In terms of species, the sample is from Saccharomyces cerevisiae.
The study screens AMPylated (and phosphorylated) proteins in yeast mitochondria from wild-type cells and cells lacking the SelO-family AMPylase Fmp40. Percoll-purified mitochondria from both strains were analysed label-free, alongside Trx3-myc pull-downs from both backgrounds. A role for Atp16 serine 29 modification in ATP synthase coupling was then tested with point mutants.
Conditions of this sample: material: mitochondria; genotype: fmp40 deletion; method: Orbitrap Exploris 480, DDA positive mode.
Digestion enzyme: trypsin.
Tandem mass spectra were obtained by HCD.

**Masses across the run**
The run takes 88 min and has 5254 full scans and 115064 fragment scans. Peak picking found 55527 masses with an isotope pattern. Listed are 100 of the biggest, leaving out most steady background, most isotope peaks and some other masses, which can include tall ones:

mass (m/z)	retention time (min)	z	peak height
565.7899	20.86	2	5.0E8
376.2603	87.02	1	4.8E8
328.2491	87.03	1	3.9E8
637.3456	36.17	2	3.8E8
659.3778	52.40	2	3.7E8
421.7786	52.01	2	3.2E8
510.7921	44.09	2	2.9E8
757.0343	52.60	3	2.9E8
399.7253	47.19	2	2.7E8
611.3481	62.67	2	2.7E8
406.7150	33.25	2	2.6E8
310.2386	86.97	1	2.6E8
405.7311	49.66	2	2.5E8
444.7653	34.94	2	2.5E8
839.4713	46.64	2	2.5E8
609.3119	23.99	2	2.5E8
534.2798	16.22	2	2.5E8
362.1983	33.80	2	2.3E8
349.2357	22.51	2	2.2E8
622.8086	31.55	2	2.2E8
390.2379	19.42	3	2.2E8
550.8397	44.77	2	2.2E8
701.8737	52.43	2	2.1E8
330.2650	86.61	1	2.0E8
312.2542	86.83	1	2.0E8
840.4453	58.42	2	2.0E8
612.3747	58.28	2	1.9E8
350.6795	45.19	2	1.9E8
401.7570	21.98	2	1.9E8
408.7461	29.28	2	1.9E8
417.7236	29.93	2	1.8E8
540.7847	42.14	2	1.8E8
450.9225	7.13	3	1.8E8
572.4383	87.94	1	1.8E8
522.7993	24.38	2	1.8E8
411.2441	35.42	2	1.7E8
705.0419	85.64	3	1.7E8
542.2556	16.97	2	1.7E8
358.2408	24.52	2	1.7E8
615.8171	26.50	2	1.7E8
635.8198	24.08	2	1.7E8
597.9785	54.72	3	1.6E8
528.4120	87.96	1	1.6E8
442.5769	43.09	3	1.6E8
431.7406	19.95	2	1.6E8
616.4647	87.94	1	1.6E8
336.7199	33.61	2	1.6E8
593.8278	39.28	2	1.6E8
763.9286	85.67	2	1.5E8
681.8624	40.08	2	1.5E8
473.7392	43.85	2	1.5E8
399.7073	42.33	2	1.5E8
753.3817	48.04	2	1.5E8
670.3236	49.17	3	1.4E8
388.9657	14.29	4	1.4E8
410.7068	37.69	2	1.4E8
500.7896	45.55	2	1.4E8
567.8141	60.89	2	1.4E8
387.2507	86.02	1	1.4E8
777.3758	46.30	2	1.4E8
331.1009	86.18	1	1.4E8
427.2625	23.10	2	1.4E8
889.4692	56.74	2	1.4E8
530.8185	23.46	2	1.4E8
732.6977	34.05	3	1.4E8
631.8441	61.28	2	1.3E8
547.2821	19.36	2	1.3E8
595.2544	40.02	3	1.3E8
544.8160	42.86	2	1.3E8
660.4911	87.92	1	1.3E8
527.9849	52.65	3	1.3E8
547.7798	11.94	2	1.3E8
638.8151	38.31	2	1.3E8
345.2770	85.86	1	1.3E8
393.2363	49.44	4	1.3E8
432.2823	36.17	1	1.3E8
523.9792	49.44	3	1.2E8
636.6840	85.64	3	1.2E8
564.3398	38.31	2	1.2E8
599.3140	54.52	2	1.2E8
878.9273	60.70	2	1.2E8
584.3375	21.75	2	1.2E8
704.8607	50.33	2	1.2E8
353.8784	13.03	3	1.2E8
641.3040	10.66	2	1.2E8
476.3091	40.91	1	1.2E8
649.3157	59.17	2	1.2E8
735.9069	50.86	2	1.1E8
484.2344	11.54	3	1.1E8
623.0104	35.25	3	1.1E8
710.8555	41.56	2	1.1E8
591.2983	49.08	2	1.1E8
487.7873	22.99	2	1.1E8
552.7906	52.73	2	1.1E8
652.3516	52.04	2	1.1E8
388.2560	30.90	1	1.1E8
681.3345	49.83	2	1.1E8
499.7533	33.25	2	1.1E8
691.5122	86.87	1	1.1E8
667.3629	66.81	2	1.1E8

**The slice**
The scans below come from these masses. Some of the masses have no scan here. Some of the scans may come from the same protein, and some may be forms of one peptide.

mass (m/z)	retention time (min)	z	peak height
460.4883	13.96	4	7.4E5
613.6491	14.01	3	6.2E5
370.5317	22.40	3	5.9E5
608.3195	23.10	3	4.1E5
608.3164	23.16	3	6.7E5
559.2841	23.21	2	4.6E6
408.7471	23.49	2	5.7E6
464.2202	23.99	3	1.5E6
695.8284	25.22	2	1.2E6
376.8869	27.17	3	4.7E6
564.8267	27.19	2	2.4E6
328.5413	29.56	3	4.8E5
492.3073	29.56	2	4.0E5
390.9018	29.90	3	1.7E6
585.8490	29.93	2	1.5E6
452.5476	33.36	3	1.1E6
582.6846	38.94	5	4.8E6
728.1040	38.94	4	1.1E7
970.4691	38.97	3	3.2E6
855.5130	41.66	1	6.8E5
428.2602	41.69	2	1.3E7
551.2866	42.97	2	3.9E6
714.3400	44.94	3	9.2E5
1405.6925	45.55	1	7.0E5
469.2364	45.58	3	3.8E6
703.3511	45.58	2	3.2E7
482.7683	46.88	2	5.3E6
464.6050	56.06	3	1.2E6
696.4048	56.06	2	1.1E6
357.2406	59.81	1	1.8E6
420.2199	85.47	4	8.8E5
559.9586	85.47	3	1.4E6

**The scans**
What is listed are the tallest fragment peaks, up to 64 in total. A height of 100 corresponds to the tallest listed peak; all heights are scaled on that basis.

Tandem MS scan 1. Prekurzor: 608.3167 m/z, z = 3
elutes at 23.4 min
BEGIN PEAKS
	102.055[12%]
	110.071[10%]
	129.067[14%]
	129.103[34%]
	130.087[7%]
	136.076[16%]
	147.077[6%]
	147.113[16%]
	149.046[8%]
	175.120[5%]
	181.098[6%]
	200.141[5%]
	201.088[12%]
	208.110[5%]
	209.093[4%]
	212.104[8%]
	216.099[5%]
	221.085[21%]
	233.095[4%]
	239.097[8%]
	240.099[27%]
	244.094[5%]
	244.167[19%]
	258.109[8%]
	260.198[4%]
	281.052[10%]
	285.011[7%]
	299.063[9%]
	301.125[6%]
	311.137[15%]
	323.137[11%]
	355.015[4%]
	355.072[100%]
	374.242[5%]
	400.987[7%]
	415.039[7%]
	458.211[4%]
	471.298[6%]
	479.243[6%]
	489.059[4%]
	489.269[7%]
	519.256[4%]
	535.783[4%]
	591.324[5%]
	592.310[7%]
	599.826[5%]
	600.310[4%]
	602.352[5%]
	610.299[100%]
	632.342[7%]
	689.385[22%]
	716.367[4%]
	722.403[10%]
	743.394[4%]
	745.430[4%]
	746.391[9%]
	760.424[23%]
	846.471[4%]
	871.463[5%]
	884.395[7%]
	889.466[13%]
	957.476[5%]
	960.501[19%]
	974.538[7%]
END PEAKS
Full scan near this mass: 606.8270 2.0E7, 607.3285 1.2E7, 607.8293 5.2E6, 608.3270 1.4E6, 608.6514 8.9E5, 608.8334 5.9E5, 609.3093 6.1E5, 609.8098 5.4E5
Peptide matches:
  QPNYQVGDAKPLHMPK - possible, 60%
  anything else - possible, 40%
From: Large ribosomal subunit protein bL28m (MRPL24, P36525), if the peptide is right
Annotated peaks: 129.10: y1-H2O; 244.17: y2; 147.11: y1; 136.08: imm. Y; 323.14: b3-NH3; 110.07: imm. H; 722.40: y6; 130.09: y1-NH3; 884.40: b8-H2O; 208.11: b2-H2O; 716.37: b13-NH3(2+); 209.09: b2-NH3
Probable co-eluting peptide: EQAEASIDNLK (2+), giving 258.11: b2; 260.20: y2; 374.24: y3; 489.27: y4; 602.35: y5; 689.39: y6; 760.42: y7; 889.47: y8; 960.50: y9

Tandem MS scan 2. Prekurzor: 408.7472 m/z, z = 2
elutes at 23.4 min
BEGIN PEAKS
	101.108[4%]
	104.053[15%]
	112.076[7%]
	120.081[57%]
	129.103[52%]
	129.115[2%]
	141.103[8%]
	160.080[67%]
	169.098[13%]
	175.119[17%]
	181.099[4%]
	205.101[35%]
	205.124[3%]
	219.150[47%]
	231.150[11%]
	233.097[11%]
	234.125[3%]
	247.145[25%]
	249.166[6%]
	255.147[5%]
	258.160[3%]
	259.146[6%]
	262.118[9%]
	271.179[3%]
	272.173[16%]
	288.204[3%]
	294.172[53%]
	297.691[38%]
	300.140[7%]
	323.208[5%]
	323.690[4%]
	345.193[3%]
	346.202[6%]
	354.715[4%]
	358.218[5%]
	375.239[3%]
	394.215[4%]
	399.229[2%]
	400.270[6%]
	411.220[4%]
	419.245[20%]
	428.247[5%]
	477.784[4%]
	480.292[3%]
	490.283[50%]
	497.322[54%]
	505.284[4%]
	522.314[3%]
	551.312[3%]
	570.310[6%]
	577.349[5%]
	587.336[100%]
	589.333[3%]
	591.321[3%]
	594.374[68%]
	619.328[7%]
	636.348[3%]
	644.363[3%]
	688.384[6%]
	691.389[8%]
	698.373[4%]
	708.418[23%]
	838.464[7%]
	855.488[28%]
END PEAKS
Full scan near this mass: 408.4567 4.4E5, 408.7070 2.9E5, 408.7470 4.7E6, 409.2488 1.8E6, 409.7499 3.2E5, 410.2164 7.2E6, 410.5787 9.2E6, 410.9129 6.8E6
Peptide matches:
  KTPITEK - possible, 40%
  KPTITEK - unlikely, 30%
  anything else - unlikely, 30%
The order of two neighbouring residues is in doubt.
Annotated peaks, assuming the first: 587.34: y5; 294.17: y5(2+); 129.10: y1-H2O; 490.28: y4; 688.38: y6; 570.31: y5-NH3; 101.11: a1

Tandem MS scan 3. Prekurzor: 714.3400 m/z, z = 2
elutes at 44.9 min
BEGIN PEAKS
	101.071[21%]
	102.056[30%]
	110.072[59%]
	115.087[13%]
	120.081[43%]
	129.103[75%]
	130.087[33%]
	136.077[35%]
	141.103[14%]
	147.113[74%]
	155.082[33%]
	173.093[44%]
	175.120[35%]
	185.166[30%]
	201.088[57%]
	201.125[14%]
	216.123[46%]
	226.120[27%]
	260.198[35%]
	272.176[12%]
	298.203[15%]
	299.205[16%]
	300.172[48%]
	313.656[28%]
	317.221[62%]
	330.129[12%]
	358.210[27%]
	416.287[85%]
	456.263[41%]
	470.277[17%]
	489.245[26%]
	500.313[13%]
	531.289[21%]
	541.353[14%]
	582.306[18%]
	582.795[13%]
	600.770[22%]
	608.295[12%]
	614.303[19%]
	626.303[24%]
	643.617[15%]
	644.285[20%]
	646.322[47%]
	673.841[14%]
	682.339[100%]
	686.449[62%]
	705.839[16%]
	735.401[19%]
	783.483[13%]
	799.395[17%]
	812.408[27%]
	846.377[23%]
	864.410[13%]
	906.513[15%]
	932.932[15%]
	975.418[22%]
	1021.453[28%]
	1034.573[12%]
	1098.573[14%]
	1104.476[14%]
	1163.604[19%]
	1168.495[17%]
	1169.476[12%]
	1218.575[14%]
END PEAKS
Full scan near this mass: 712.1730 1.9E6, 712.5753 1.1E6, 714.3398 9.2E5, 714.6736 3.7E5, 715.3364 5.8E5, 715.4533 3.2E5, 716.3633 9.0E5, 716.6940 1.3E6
Peptide matches:
  AEEEGIAAVEM[Oxidation]LK and a sodium ion in place of a proton (+21.982 Da), position not fixed by the fragments - probable, 90%
From: Dihydrolipoyl dehydrogenase, mitochondrial (LPD1, P09624)
Annotated peaks: 682.34: parent-CH4SO(2+); 129.10: y1-H2O; 147.11: y1; 201.09: b2; 173.09: a2; 260.20: y2; 130.09: y1-NH3; 102.06: imm. E; 1021.45: b10; 735.40: y7-CH4SO; 614.30: y11(2+); 1163.60: y11-CH4SO; 582.31: y11-CH4SO(2+); 1168.50: b11; 799.40: y7; 705.84: parent-NH3(2+); 330.13: b3

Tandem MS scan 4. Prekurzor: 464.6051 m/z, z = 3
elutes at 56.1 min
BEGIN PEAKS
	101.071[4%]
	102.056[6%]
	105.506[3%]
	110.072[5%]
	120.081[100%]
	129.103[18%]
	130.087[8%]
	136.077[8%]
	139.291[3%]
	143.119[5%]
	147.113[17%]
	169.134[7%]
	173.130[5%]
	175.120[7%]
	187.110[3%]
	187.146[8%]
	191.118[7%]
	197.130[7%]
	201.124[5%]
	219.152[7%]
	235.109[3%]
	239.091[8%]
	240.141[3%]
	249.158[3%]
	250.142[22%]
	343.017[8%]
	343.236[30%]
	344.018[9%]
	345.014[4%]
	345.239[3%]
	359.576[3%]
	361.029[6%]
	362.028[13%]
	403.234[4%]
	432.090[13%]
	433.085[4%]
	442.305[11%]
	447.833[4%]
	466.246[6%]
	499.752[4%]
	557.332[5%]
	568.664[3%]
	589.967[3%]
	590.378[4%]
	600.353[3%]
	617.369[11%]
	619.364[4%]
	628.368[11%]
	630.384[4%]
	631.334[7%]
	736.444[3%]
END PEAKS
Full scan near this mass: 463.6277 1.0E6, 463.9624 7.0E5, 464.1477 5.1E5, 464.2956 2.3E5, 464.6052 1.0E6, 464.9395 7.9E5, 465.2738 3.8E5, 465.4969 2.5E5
Peptide matches:
  KFVELFADVPVK - confident, 99%
From: Large ribosomal subunit protein bL28m (MRPL24, P36525)
Annotated peaks: 120.08: imm. F; 343.24: y3; 129.10: y1-H2O; 147.11: y1; 617.37: b5; 628.37: y6; 442.31: y4; 130.09: y1-NH3; 169.13: int. VP-CO; 197.13: int. VP; 102.06: imm. E; 557.33: y5

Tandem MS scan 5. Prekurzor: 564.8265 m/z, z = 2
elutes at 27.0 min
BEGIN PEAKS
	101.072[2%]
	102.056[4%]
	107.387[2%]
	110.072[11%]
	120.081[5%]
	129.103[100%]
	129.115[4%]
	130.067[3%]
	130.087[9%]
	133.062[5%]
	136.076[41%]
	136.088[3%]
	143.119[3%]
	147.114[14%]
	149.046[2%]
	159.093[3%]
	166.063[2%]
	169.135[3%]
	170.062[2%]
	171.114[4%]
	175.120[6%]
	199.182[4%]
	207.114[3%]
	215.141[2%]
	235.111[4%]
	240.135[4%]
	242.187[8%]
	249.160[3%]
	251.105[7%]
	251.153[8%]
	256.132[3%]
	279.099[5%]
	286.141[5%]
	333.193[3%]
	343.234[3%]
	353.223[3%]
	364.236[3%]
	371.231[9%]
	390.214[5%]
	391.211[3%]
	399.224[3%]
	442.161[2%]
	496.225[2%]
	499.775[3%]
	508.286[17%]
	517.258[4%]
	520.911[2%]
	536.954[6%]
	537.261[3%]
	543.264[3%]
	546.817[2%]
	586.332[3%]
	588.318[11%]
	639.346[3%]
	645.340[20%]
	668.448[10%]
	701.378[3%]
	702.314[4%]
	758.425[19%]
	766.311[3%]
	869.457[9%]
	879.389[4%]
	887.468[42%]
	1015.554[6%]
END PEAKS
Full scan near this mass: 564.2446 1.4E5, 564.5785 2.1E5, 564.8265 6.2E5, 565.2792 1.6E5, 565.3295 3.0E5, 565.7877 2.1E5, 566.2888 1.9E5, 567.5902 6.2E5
Peptide matches:
  IKELGPTGWK - confident, 99%
From: Large ribosomal subunit protein bL28m (MRPL24, P36525)
Annotated peaks: 129.10: y1-H2O; 887.47: y8; 645.34: y6; 758.43: y7; 508.29: y9(2+); 147.11: y1; 588.32: y5; 371.23: b3; 869.46: y8-H2O; 130.09: y1-NH3; 242.19: b2; 1015.55: y9; 390.21: y3; 102.06: imm. E; 159.09: imm. W; 499.78: y9-NH3(2+); 256.13: int. GPT; 343.23: a3; 333.19: y2; 353.22: b3-H2O

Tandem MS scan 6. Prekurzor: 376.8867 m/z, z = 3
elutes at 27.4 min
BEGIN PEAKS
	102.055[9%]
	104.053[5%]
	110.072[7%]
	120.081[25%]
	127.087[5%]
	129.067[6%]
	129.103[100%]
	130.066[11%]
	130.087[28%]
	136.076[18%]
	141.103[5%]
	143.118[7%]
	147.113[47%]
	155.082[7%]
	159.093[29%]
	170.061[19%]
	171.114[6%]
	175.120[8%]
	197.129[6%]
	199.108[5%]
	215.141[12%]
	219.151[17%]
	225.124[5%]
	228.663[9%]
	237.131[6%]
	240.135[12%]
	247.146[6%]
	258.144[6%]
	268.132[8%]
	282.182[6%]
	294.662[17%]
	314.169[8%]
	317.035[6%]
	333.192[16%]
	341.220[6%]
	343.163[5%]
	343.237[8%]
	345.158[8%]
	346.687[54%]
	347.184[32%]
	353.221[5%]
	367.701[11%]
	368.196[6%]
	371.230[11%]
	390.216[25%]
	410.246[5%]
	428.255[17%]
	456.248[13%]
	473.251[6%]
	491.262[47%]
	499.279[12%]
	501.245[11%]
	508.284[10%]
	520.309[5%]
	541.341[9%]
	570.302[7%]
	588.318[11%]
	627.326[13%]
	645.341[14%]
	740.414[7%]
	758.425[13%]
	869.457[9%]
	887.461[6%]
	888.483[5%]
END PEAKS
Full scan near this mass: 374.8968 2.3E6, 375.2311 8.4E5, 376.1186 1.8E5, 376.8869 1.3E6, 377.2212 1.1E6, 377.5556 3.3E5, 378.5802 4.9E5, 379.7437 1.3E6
The same neutral mass as scan 5, in a different charge state and at about the same time. The peaks in common include scan 5's y1, y2, y3, y5, y6, y7, y8 and y9(2+).
Peptide matches:
  IKELGPTGWK - confident, 99%
From: Large ribosomal subunit protein bL28m (MRPL24, P36525)
Annotated peaks: 129.10: y1-H2O; 147.11: y1; 491.26: y4; 159.09: imm. W; 130.09: y1-NH3; 390.22: y3; 428.26: int. KELG; 294.66: y5(2+); 333.19: y2; 645.34: y6; 627.33: y6-H2O; 758.43: y7; 240.14: int. KE-H2O; 499.28: y9-H2O(2+); 588.32: y5; 371.23: b3; 508.28: y9(2+); 102.06: imm. E; 541.34: b5; 869.46: y8-H2O; 314.17: y6-H2O(2+); 343.24: a3; 345.16: int. TGW; 155.08: int. GP; 570.30: y5-H2O; 740.41: y7-H2O; 143.12: int. LG-CO; 473.25: y4-H2O; 887.46: y8; 258.14: int. KE; 171.11: int. LG; 237.13: y4-H2O(2+); 353.22: b3-H2O; 127.09: int. GP-CO; 199.11: int. PT

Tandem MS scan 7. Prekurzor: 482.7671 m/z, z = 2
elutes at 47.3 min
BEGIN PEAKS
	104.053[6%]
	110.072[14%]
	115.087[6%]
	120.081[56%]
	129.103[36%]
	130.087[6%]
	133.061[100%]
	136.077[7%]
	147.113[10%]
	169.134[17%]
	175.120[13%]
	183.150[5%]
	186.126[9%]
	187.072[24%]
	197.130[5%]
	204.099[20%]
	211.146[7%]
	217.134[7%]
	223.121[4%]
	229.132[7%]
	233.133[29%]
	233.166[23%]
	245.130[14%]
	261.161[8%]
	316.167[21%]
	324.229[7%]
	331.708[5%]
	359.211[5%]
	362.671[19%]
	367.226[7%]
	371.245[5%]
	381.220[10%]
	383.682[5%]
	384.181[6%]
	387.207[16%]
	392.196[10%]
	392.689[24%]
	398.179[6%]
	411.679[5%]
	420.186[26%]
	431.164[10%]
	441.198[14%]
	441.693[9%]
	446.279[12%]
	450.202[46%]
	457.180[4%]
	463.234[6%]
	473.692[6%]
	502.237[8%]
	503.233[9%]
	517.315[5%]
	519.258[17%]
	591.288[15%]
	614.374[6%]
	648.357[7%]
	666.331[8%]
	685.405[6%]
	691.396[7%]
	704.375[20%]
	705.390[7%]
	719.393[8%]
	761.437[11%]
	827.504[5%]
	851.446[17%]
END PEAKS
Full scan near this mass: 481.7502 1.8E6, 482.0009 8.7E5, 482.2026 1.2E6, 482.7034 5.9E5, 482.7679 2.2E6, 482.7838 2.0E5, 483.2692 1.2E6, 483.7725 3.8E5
Peptide matches:
  IGKFPFAAN - confident, 98%
From: Dihydrolipoyl dehydrogenase, mitochondrial (LPD1, P09624)
Annotated peaks: 133.06: y1; 120.08: imm. F; 187.07: y2-NH3; 316.17: int. PFA; 204.10: y2; 519.26: y5; 851.45: y8; 387.21: int. PFAA; 446.28: b4; 761.44: b7; 392.20: int. FPF; 381.22: b7(2+); 502.24: y5-NH3; 666.33: y6; 463.23: int. FPFA

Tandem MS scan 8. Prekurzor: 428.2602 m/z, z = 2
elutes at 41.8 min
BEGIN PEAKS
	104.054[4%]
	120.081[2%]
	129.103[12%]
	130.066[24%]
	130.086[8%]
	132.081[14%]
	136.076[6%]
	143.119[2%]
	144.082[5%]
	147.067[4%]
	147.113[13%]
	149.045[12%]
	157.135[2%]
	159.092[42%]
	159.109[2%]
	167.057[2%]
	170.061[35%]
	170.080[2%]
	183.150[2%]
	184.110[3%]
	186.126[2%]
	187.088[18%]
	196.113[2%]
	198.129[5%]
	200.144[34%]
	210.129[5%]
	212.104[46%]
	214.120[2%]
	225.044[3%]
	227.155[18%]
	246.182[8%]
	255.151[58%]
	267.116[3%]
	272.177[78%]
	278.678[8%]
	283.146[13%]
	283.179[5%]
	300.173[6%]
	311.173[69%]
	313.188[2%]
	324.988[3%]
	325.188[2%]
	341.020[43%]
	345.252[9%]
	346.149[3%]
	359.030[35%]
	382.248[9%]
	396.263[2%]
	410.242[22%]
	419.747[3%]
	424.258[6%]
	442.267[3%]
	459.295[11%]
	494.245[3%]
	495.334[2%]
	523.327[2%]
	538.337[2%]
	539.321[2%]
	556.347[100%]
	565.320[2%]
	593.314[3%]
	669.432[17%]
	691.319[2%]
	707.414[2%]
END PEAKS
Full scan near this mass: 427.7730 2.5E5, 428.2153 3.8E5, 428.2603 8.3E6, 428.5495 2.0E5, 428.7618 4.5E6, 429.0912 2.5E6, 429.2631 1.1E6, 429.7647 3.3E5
Peptide matches:
  WLPNVVK - confident, 99%
From: Large ribosomal subunit protein bL28m (MRPL24, P36525)
Annotated peaks: 556.35: y5; 272.18: a2; 311.17: int. PNV; 159.09: imm. W; 410.24: int. PNVV; 669.43: y6; 147.11: y1; 129.10: y1-H2O; 459.30: y4; 345.25: y3; 246.18: y2; 130.09: y1-NH3; 278.68: y5(2+); 424.26: int. LPNV; 300.17: b2; 419.75: parent-NH3(2+); 494.25: b4-NH3; 593.31: b5-NH3; 442.27: y4-NH3; 325.19: int. LPN; 313.19: int. NVV; 539.32: y5-NH3

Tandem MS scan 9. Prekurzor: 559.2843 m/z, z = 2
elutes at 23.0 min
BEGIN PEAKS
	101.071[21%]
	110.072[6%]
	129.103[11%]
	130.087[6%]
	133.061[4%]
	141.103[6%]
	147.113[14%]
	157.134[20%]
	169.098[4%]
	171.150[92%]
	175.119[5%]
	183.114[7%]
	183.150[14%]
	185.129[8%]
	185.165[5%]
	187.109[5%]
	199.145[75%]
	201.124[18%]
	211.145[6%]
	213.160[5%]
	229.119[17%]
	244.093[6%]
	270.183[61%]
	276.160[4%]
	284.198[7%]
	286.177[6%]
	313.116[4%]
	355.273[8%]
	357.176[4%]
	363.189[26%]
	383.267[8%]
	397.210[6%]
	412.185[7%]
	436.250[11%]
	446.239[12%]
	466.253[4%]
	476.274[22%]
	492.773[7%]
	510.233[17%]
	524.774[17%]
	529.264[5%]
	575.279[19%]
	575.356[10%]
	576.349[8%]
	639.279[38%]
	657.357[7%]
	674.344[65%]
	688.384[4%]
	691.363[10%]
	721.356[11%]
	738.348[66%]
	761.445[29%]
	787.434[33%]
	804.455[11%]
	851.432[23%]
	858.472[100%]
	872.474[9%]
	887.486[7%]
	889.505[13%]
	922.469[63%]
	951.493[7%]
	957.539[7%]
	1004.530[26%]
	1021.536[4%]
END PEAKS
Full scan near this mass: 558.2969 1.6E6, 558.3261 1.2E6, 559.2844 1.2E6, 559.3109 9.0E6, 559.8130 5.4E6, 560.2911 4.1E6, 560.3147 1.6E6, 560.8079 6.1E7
Peptide matches:
  DAPIIEM[Oxidation]AGGK - probable, 90%
From: Large ribosomal subunit protein bL28m (MRPL24, P36525)
Annotated peaks: 147.11: y1; 129.10: y1-H2O; 721.36: y7; 657.36: y7-CH4SO; 397.21: b4; 130.09: y1-NH3; 187.11: y2-NH3; 466.25: y9(2+)
Probable co-eluting peptide: IDQSVVISEK (2+), giving 229.12: b2; 357.18: b3; 363.19: y3; 476.27: y4; 761.45: y7; 889.51: y8; 1004.53: y9

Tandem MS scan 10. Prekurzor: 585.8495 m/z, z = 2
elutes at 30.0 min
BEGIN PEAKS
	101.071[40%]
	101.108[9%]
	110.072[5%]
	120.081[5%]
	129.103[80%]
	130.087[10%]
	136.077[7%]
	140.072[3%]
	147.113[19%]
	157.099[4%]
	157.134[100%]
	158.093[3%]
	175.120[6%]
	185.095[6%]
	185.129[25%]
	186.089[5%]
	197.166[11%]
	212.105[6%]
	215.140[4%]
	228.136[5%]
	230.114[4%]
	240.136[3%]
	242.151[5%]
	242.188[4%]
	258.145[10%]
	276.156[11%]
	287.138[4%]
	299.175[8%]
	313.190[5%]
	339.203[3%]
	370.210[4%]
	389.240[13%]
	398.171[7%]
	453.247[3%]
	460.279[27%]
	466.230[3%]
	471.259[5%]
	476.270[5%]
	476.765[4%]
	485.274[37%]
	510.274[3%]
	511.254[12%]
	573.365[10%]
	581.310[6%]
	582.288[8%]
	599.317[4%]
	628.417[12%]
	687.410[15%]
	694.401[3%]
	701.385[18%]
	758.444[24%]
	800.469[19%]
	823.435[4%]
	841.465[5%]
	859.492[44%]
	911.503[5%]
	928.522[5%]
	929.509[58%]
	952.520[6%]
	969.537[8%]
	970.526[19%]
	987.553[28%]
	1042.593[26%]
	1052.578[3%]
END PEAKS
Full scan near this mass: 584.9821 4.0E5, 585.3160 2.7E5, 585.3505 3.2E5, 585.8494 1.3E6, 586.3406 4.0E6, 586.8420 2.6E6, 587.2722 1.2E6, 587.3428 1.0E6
Peptide matches:
  KIEGDVIQLR - confident, 99%
From: Large ribosomal subunit protein mL49 (IMG2, P25642)
Annotated peaks: 929.51: y8; 101.07: imm. Q; 1042.59: y9; 800.47: y7; 628.42: y5; 101.11: a1; 175.12: y1; 911.50: y8-H2O; 242.19: b2; 158.09: y1-NH3

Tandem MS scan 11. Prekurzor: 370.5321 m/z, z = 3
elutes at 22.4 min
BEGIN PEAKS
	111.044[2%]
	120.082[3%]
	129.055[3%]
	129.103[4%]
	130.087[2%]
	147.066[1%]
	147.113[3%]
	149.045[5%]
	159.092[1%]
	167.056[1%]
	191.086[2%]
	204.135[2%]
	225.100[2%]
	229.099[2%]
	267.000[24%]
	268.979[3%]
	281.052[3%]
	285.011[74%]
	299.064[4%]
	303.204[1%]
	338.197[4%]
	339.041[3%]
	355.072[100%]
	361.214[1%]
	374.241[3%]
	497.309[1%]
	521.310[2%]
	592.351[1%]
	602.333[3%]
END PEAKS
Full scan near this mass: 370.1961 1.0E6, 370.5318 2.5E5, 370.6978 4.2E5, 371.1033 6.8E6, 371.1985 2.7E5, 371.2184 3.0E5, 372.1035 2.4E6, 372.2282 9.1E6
Peptide matches:
  SHPEVAWVGK - possible, 50%
  anything else - possible, 50%
From: Dihydrolipoyl dehydrogenase, mitochondrial (LPD1, P09624), if the peptide is right
Annotated peaks: 129.10: y1-H2O; 147.11: y1; 130.09: y1-NH3; 225.10: b2; 204.14: y2; 159.09: imm. W; 303.20: y3

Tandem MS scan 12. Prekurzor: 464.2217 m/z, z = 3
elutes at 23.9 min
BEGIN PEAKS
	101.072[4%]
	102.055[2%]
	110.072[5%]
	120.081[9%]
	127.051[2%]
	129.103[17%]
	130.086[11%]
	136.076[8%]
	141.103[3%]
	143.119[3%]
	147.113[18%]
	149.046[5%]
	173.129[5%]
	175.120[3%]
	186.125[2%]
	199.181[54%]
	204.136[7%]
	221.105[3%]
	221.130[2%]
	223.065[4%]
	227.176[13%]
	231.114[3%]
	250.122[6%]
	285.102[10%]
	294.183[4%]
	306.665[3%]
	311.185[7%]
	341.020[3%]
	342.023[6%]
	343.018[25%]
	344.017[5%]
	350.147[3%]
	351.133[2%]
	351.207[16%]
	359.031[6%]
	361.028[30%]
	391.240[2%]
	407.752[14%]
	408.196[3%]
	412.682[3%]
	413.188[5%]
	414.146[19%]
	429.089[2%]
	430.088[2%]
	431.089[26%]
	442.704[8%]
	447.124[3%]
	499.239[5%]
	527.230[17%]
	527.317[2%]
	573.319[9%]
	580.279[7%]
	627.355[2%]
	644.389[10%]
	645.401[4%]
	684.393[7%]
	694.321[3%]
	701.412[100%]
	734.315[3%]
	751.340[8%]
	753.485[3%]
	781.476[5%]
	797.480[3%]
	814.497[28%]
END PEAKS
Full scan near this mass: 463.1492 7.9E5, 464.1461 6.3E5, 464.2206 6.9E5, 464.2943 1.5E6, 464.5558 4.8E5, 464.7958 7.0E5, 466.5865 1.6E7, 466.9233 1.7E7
Peptide matches:
  M[Oxidation]HELIGNNN[Deamidated]FGK - likely, 70%
  M[Oxidation]HELIGNN[Deamidated]NFGK - unlikely, 25%
Positional isomers that this scan does not fully resolve.
From: Large ribosomal subunit protein mL49 (IMG2, P25642)
Annotated peaks, assuming the first: 414.15: b3; 147.11: y1; 527.23: b4; 129.10: y1-H2O; 351.21: y3; 130.09: y1-NH3; 285.10: b2; 120.08: imm. F; 751.34: y7; 204.14: y2; 580.28: y5; 110.07: imm. H; 499.24: a4; 694.32: y6; 734.32: y7-NH3; 350.15: b3-CH4SO; 221.11: b2-CH4SO; 186.13: y2-H2O; 102.06: imm. E

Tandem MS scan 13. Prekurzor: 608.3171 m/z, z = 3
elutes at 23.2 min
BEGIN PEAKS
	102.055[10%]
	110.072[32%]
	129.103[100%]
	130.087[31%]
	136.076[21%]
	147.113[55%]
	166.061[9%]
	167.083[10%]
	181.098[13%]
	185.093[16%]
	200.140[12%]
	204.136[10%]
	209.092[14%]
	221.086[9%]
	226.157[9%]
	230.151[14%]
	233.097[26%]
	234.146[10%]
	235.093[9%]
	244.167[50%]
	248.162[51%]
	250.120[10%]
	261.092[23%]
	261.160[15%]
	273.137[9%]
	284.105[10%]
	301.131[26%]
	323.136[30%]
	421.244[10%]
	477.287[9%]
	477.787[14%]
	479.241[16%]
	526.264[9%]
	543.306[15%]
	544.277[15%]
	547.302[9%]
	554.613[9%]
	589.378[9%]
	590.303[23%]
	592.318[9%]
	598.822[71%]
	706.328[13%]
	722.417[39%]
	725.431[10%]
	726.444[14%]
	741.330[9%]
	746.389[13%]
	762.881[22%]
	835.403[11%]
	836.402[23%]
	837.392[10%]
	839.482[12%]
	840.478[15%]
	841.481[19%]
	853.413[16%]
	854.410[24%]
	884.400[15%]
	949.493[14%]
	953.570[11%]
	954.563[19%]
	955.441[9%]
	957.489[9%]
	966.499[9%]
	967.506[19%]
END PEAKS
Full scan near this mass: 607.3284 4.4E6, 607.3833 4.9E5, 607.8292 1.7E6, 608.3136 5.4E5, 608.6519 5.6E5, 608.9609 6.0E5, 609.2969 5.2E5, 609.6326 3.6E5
Peptide matches:
  QPNYQVGDAKPLHMPK - possible, 60%
  anything else - possible, 40%
From: Large ribosomal subunit protein bL28m (MRPL24, P36525), if the peptide is right
Annotated peaks: 129.10: y1-H2O; 147.11: y1; 244.17: y2; 110.07: imm. H; 130.09: y1-NH3; 323.14: b3-NH3; 136.08: imm. Y; 479.24: int. PLHM; 884.40: b8-H2O; 209.09: b2-NH3; 955.44: b9-H2O; 547.30: y10(2+); 226.16: y2-H2O

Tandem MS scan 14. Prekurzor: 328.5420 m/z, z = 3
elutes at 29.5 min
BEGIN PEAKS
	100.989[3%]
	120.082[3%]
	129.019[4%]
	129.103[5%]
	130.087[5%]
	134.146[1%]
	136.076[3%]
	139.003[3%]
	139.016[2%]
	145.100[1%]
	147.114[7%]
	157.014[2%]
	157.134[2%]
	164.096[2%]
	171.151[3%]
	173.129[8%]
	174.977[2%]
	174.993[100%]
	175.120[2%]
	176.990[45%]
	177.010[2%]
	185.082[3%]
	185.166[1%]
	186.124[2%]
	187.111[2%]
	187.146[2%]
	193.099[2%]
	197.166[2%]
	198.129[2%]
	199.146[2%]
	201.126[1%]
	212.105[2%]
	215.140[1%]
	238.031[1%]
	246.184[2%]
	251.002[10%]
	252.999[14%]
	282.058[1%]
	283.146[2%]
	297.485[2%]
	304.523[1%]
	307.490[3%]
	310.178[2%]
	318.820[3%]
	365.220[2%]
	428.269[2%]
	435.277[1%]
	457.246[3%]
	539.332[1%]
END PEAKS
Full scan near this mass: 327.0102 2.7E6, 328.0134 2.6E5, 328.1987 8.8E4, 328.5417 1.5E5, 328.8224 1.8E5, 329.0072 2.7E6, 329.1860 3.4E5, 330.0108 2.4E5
Relative to scan 8, the neutral mass is about 128.10 Da heavier. The peaks in common include scan 8's y1 and y2. Moved by the same mass: scan 8's b2 to 428.27 (b3 here).
Peptide matches:
  KWLPNVVK - probable, 85%
  anything else - unlikely, 15%
From: Large ribosomal subunit protein bL28m (MRPL24, P36525)
Annotated peaks: 173.13: y3(2+); 147.11: y1; 129.10: y1-H2O; 130.09: y1-NH3; 246.18: y2; 428.27: b3

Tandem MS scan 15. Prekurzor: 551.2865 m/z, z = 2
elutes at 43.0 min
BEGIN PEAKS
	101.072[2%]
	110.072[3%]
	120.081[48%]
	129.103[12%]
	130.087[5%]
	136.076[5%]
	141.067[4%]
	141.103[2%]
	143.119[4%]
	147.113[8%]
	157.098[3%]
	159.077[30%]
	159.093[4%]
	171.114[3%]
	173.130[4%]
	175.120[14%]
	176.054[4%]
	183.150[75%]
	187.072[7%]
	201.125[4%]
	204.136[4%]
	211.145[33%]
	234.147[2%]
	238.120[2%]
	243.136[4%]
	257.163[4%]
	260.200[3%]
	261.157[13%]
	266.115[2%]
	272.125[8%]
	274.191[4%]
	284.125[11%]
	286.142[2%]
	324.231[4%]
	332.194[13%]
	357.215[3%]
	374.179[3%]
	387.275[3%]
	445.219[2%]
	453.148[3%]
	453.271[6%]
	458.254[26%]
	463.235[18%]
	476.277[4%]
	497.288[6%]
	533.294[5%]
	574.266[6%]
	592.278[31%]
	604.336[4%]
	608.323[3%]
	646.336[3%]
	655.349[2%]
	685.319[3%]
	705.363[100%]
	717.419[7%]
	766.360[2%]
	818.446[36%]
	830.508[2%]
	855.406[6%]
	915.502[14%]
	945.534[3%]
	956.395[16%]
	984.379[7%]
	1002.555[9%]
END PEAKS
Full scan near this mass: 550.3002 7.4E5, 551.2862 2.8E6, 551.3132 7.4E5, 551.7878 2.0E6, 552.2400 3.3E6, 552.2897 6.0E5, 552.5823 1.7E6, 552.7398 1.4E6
Against scan 9, this peptide measures about 16.00 Da lighter. The peaks in common include scan 9's y1. Shifted by that mass, divided by the ion's charge: scan 9's y7 to 705.36, y9(2+) to 458.25.
Peptide matches:
  DAPIIEMAGGK - confident, 99%
From: Large ribosomal subunit protein bL28m (MRPL24, P36525)
Annotated peaks: 705.36: y7; 183.15: int. PI-CO; 818.45: y8; 211.15: int. PI; 592.28: y6; 159.08: a2; 458.25: y9(2+); 463.24: y5; 915.50: y9; 261.16: y3; 332.19: y4; 129.10: y1-H2O; 284.13: b3; 147.11: y1; 187.07: b2; 574.27: y6-H2O; 453.27: int. PIIE; 130.09: y1-NH3; 204.14: y2; 243.14: int. IE; 324.23: int. PII; 374.18: int. IEM; 266.12: b3-H2O; 655.35: int. PIIEMA

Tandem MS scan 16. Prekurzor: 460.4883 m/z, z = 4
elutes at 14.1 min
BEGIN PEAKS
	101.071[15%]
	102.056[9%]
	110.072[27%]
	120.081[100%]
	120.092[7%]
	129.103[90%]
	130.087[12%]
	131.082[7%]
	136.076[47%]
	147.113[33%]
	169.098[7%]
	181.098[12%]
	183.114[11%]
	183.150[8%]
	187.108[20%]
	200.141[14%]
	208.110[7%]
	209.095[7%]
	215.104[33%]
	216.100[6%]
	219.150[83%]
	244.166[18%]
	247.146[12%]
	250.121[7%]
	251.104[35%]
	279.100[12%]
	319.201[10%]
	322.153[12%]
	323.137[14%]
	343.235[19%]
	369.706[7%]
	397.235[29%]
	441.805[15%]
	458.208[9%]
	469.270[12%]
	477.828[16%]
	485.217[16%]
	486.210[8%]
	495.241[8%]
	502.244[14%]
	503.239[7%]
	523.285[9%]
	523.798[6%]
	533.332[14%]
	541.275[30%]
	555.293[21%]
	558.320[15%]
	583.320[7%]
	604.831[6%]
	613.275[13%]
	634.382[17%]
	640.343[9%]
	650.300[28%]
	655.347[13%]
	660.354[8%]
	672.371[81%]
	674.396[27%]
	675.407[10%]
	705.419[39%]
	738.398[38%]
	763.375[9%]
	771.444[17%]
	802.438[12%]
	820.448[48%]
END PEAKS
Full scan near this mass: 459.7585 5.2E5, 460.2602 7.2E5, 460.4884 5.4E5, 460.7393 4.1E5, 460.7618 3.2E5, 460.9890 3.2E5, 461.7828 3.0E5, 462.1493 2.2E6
Peptide matches:
  QPNYQVGDAKPLHM[Oxidation]PK - probable, 90%
From: Large ribosomal subunit protein bL28m (MRPL24, P36525)
Annotated peaks: 129.10: y1-H2O; 136.08: imm. Y; 738.40: y6; 147.11: y1; 110.07: imm. H; 555.29: y10(2+); 244.17: y2; 485.22: b4-H2O; 101.07: a1; 323.14: b3-NH3; 613.28: b5-H2O; 130.09: y1-NH3; 469.27: y8(2+); 322.15: b3-H2O; 660.35: y12-NH3(2+); 495.24: int. PLHM[Oxidation]; 209.10: b2-NH3; 369.71: y6(2+); 208.11: b2-H2O; 604.83: y11(2+)
Probable co-eluting peptide: VDATTITAK (2+), giving 215.10: b2; 319.20: y3; 533.33: y5; 634.38: y6; 705.42: y7; 820.45: y8

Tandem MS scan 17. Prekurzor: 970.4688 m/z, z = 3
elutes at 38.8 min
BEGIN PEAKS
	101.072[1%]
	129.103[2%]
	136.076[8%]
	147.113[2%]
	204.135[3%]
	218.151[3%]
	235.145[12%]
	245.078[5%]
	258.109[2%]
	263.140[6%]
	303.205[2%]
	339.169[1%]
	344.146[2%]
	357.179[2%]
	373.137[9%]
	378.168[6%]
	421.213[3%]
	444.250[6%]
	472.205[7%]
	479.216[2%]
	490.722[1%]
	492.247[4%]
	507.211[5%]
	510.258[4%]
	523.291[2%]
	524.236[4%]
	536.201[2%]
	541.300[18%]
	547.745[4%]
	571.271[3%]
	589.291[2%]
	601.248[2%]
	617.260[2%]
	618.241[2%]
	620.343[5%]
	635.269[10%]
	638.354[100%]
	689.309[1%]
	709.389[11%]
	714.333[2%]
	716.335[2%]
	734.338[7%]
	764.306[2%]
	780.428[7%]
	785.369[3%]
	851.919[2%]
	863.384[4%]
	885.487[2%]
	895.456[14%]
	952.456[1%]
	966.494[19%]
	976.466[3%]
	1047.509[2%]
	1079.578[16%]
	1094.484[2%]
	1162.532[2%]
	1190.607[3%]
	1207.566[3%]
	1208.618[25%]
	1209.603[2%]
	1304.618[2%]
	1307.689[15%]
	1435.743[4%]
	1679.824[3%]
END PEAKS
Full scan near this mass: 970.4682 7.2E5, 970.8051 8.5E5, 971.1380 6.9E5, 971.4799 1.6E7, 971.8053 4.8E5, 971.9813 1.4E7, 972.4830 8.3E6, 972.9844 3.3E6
Peptide matches:
  TGHGHVNYNNIPSVM[Oxidation]YSHPEVAWVGK - probable, 90%
From: Dihydrolipoyl dehydrogenase, mitochondrial (LPD1, P09624)
Annotated peaks: 136.08: imm. Y; 472.21: b5-H2O; 547.75: b10(2+); 204.14: y2; 1207.57: b11; 571.27: b6-H2O; 129.10: y1-H2O; 1094.48: b10; 147.11: y1; 885.49: y8; 1304.62: b12; 589.29: b6; 303.21: y3; 851.92: y15(2+); 490.72: b9(2+)

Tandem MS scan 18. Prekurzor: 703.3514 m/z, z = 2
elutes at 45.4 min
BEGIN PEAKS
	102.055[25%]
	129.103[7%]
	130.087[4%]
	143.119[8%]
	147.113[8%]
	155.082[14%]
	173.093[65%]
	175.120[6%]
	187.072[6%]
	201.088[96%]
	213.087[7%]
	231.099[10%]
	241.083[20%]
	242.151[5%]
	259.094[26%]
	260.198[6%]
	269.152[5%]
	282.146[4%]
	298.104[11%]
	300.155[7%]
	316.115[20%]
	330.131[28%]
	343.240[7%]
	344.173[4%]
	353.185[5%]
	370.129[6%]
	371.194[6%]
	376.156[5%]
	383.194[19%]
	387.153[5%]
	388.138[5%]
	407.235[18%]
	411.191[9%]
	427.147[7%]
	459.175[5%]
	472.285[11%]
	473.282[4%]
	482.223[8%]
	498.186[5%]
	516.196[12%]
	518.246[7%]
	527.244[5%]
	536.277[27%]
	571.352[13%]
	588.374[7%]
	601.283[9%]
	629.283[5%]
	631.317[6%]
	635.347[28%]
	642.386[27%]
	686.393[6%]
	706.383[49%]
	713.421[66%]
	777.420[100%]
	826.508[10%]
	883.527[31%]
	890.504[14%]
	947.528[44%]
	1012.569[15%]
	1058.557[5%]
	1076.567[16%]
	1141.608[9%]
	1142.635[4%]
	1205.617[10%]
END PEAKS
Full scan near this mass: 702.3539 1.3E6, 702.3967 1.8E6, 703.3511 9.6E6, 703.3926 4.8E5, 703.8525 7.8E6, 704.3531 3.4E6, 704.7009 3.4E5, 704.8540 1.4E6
Compared with scan 3, this peptide measures about 21.98 Da lighter. Recurring here: scan 3's b2, b3, y1 and y2. Shifted by that mass: that scan's y7 to 777.42.
Peptide matches:
  AEEEGIAAVEM[Oxidation]LK - confident, 99%
From: Dihydrolipoyl dehydrogenase, mitochondrial (LPD1, P09624)
Annotated peaks: 777.42: y7; 201.09: b2; 713.42: y7-CH4SO; 173.09: a2; 706.38: y6; 947.53: y9; 883.53: y9-CH4SO; 330.13: b3; 635.35: y5; 536.28: y4; 642.39: y6-CH4SO; 259.09: int. EE; 102.06: imm. E; 241.08: int. EE-H2O; 316.12: int. EEG; 407.24: y3; 1076.57: y10; 1012.57: y10-CH4SO; 890.50: y8; 571.35: y5-CH4SO; 516.20: b5; 298.10: int. EEG-H2O; 1205.62: y11; 826.51: y8-CH4SO; 231.10: int. EE-CO; 601.28: a6; 1141.61: y11-CH4SO; 147.11: y1; 129.10: y1-H2O; 300.16: int. EGI; 260.20: y2; 187.07: int. EG; 370.13: int. EEE-H2O; 371.19: int. EGIA; 242.15: int. GIA; 629.28: b6; 459.18: b4; 1058.56: y10-H2O; 498.19: b5-H2O; 388.14: int. EEE; 376.16: int. VEM[Oxidation]; 130.09: y1-NH3; 282.15: int. EGI-H2O

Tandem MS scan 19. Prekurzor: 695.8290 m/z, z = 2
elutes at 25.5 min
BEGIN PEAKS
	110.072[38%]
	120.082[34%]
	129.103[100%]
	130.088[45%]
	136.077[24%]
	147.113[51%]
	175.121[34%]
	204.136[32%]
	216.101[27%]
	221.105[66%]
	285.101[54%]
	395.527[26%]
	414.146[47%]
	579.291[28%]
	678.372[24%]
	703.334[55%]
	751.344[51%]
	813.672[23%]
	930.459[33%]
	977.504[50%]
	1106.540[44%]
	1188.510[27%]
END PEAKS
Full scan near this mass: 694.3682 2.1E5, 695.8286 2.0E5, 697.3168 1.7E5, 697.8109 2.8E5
Peptide matches:
  M[Oxidation]HELIGN[Deamidated]NNFGK - probable, 90%
From: Large ribosomal subunit protein mL49 (IMG2, P25642)
Annotated peaks: 129.10: y1-H2O; 221.11: b2-CH4SO; 285.10: b2; 751.34: y7; 147.11: y1; 977.50: y9; 414.15: b3; 130.09: y1-NH3; 1106.54: y10; 110.07: imm. H; 120.08: imm. F; 204.14: y2; 579.29: y5

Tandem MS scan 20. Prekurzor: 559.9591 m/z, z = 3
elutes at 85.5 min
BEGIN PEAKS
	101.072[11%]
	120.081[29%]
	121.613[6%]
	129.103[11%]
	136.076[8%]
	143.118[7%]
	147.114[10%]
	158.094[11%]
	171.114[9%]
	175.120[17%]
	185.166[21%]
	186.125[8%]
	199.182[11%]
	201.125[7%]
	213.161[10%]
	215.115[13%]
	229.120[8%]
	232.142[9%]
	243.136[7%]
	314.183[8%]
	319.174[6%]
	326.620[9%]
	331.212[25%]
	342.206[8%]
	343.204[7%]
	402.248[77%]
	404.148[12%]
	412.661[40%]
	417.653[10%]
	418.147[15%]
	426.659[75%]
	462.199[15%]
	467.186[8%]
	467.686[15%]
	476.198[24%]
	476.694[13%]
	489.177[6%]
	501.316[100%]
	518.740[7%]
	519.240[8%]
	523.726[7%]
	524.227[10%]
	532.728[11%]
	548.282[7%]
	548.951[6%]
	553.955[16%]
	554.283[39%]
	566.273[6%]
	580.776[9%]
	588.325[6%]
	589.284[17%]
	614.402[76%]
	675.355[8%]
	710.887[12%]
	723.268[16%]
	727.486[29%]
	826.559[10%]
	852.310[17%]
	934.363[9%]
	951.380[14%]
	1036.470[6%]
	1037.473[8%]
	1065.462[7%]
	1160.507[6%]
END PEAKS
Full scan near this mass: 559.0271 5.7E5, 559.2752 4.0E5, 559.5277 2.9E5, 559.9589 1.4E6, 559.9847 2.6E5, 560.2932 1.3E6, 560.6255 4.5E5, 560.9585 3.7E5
Peptide matches:
  QENLEAEVLLVAVGR + a potassium ion in place of a proton (+37.956 Da) (site open) - probable, 90%
From: Dihydrolipoyl dehydrogenase, mitochondrial (LPD1, P09624)
Annotated peaks: 501.32: y5; 402.25: y4; 614.40: y6; 554.28: parent-NH3(3+); 727.49: y7; 331.21: y3; 185.17: int. VL-CO; 175.12: y1; 852.31: b7; 553.96: parent-H2O(3+); 723.27: b6; 951.38: b8; 215.12: y2-NH3; 710.89: y13(2+); 101.07: a1; 158.09: y1-NH3; 213.16: int. VL; 826.56: y8; 232.14: y2; 171.11: int. VA; 934.36: b8-NH3; 342.21: int. EVL; 229.12: int. EV; 314.18: y3-NH3; 201.13: int. EV-CO; 143.12: int. VA-CO; 588.33: y11-H2O(2+)

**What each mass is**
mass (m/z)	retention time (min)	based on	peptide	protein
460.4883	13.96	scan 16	QPNYQVGDAKPLHM[Oxidation]PK	MRPL24
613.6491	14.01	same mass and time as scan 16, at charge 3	QPNYQVGDAKPLHM[Oxidation]PK	MRPL24
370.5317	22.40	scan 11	SHPEVAWVGK (uncertain)	LPD1, if the peptide is right
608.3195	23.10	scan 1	QPNYQVGDAKPLHMPK (uncertain)	MRPL24, if the peptide is right
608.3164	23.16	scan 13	QPNYQVGDAKPLHMPK (uncertain)	MRPL24, if the peptide is right
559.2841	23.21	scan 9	DAPIIEM[Oxidation]AGGK	MRPL24
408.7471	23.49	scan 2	KTPITEK (only a guess)	-
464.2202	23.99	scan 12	M[Oxidation]HELIGNNN[Deamidated]FGK (site uncertain)	IMG2
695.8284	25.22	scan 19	M[Oxidation]HELIGN[Deamidated]NNFGK	IMG2
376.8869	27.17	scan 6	IKELGPTGWK	MRPL24
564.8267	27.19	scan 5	IKELGPTGWK	MRPL24
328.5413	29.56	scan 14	KWLPNVVK	MRPL24
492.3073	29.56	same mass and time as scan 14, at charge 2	KWLPNVVK	MRPL24
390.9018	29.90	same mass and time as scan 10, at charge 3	KIEGDVIQLR	IMG2
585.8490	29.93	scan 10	KIEGDVIQLR	IMG2
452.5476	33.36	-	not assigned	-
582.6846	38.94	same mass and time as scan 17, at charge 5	TGHGHVNYNNIPSVM[Oxidation]YSHPEVAWVGK	LPD1
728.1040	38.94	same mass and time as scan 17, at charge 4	TGHGHVNYNNIPSVM[Oxidation]YSHPEVAWVGK	LPD1
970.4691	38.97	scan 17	TGHGHVNYNNIPSVM[Oxidation]YSHPEVAWVGK	LPD1
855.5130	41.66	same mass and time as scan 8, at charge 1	WLPNVVK	MRPL24
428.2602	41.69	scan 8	WLPNVVK	MRPL24
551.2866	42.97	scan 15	DAPIIEMAGGK	MRPL24
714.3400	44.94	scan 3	AEEEGIAAVEM[Oxidation]LK with a sodium ion in place of a proton (+21.982 Da); the site is not settled	LPD1
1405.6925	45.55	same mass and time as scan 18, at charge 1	AEEEGIAAVEM[Oxidation]LK	LPD1
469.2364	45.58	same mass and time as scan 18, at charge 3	AEEEGIAAVEM[Oxidation]LK	LPD1
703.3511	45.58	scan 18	AEEEGIAAVEM[Oxidation]LK	LPD1
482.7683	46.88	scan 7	IGKFPFAAN	LPD1
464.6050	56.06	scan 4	KFVELFADVPVK	MRPL24
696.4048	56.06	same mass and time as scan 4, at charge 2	KFVELFADVPVK	MRPL24
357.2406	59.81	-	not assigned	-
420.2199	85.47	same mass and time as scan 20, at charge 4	QENLEAEVLLVAVGR plus a potassium ion in place of a proton (+37.956 Da), site not determined	LPD1
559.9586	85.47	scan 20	QENLEAEVLLVAVGR and a potassium ion in place of a proton (+37.956 Da), position not fixed by the fragments	LPD1

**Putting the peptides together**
- Scans 3, 7, 17, 18 and 20: 4 peptides of Dihydrolipoyl dehydrogenase, mitochondrial (LPD1, P09624). These scans cover residues 292-306, 357-395 and 409-417 of its 499 residues. Scan 11 may belong here too.
- Scans 4, 5, 6, 8, 9, 14, 15 and 16: 6 peptides of Large ribosomal subunit protein bL28m (MRPL24, P36525). These scans cover residues 35-50, 95-102, 144-153, 172-182 and 229-240 of its 258 residues. Scans 1 and 13 may belong here too.
- Scans 10, 12 and 19: 2 peptides of Large ribosomal subunit protein mL49 (IMG2, P25642). These scans cover residues 52-63 and 95-104 of its 146 residues.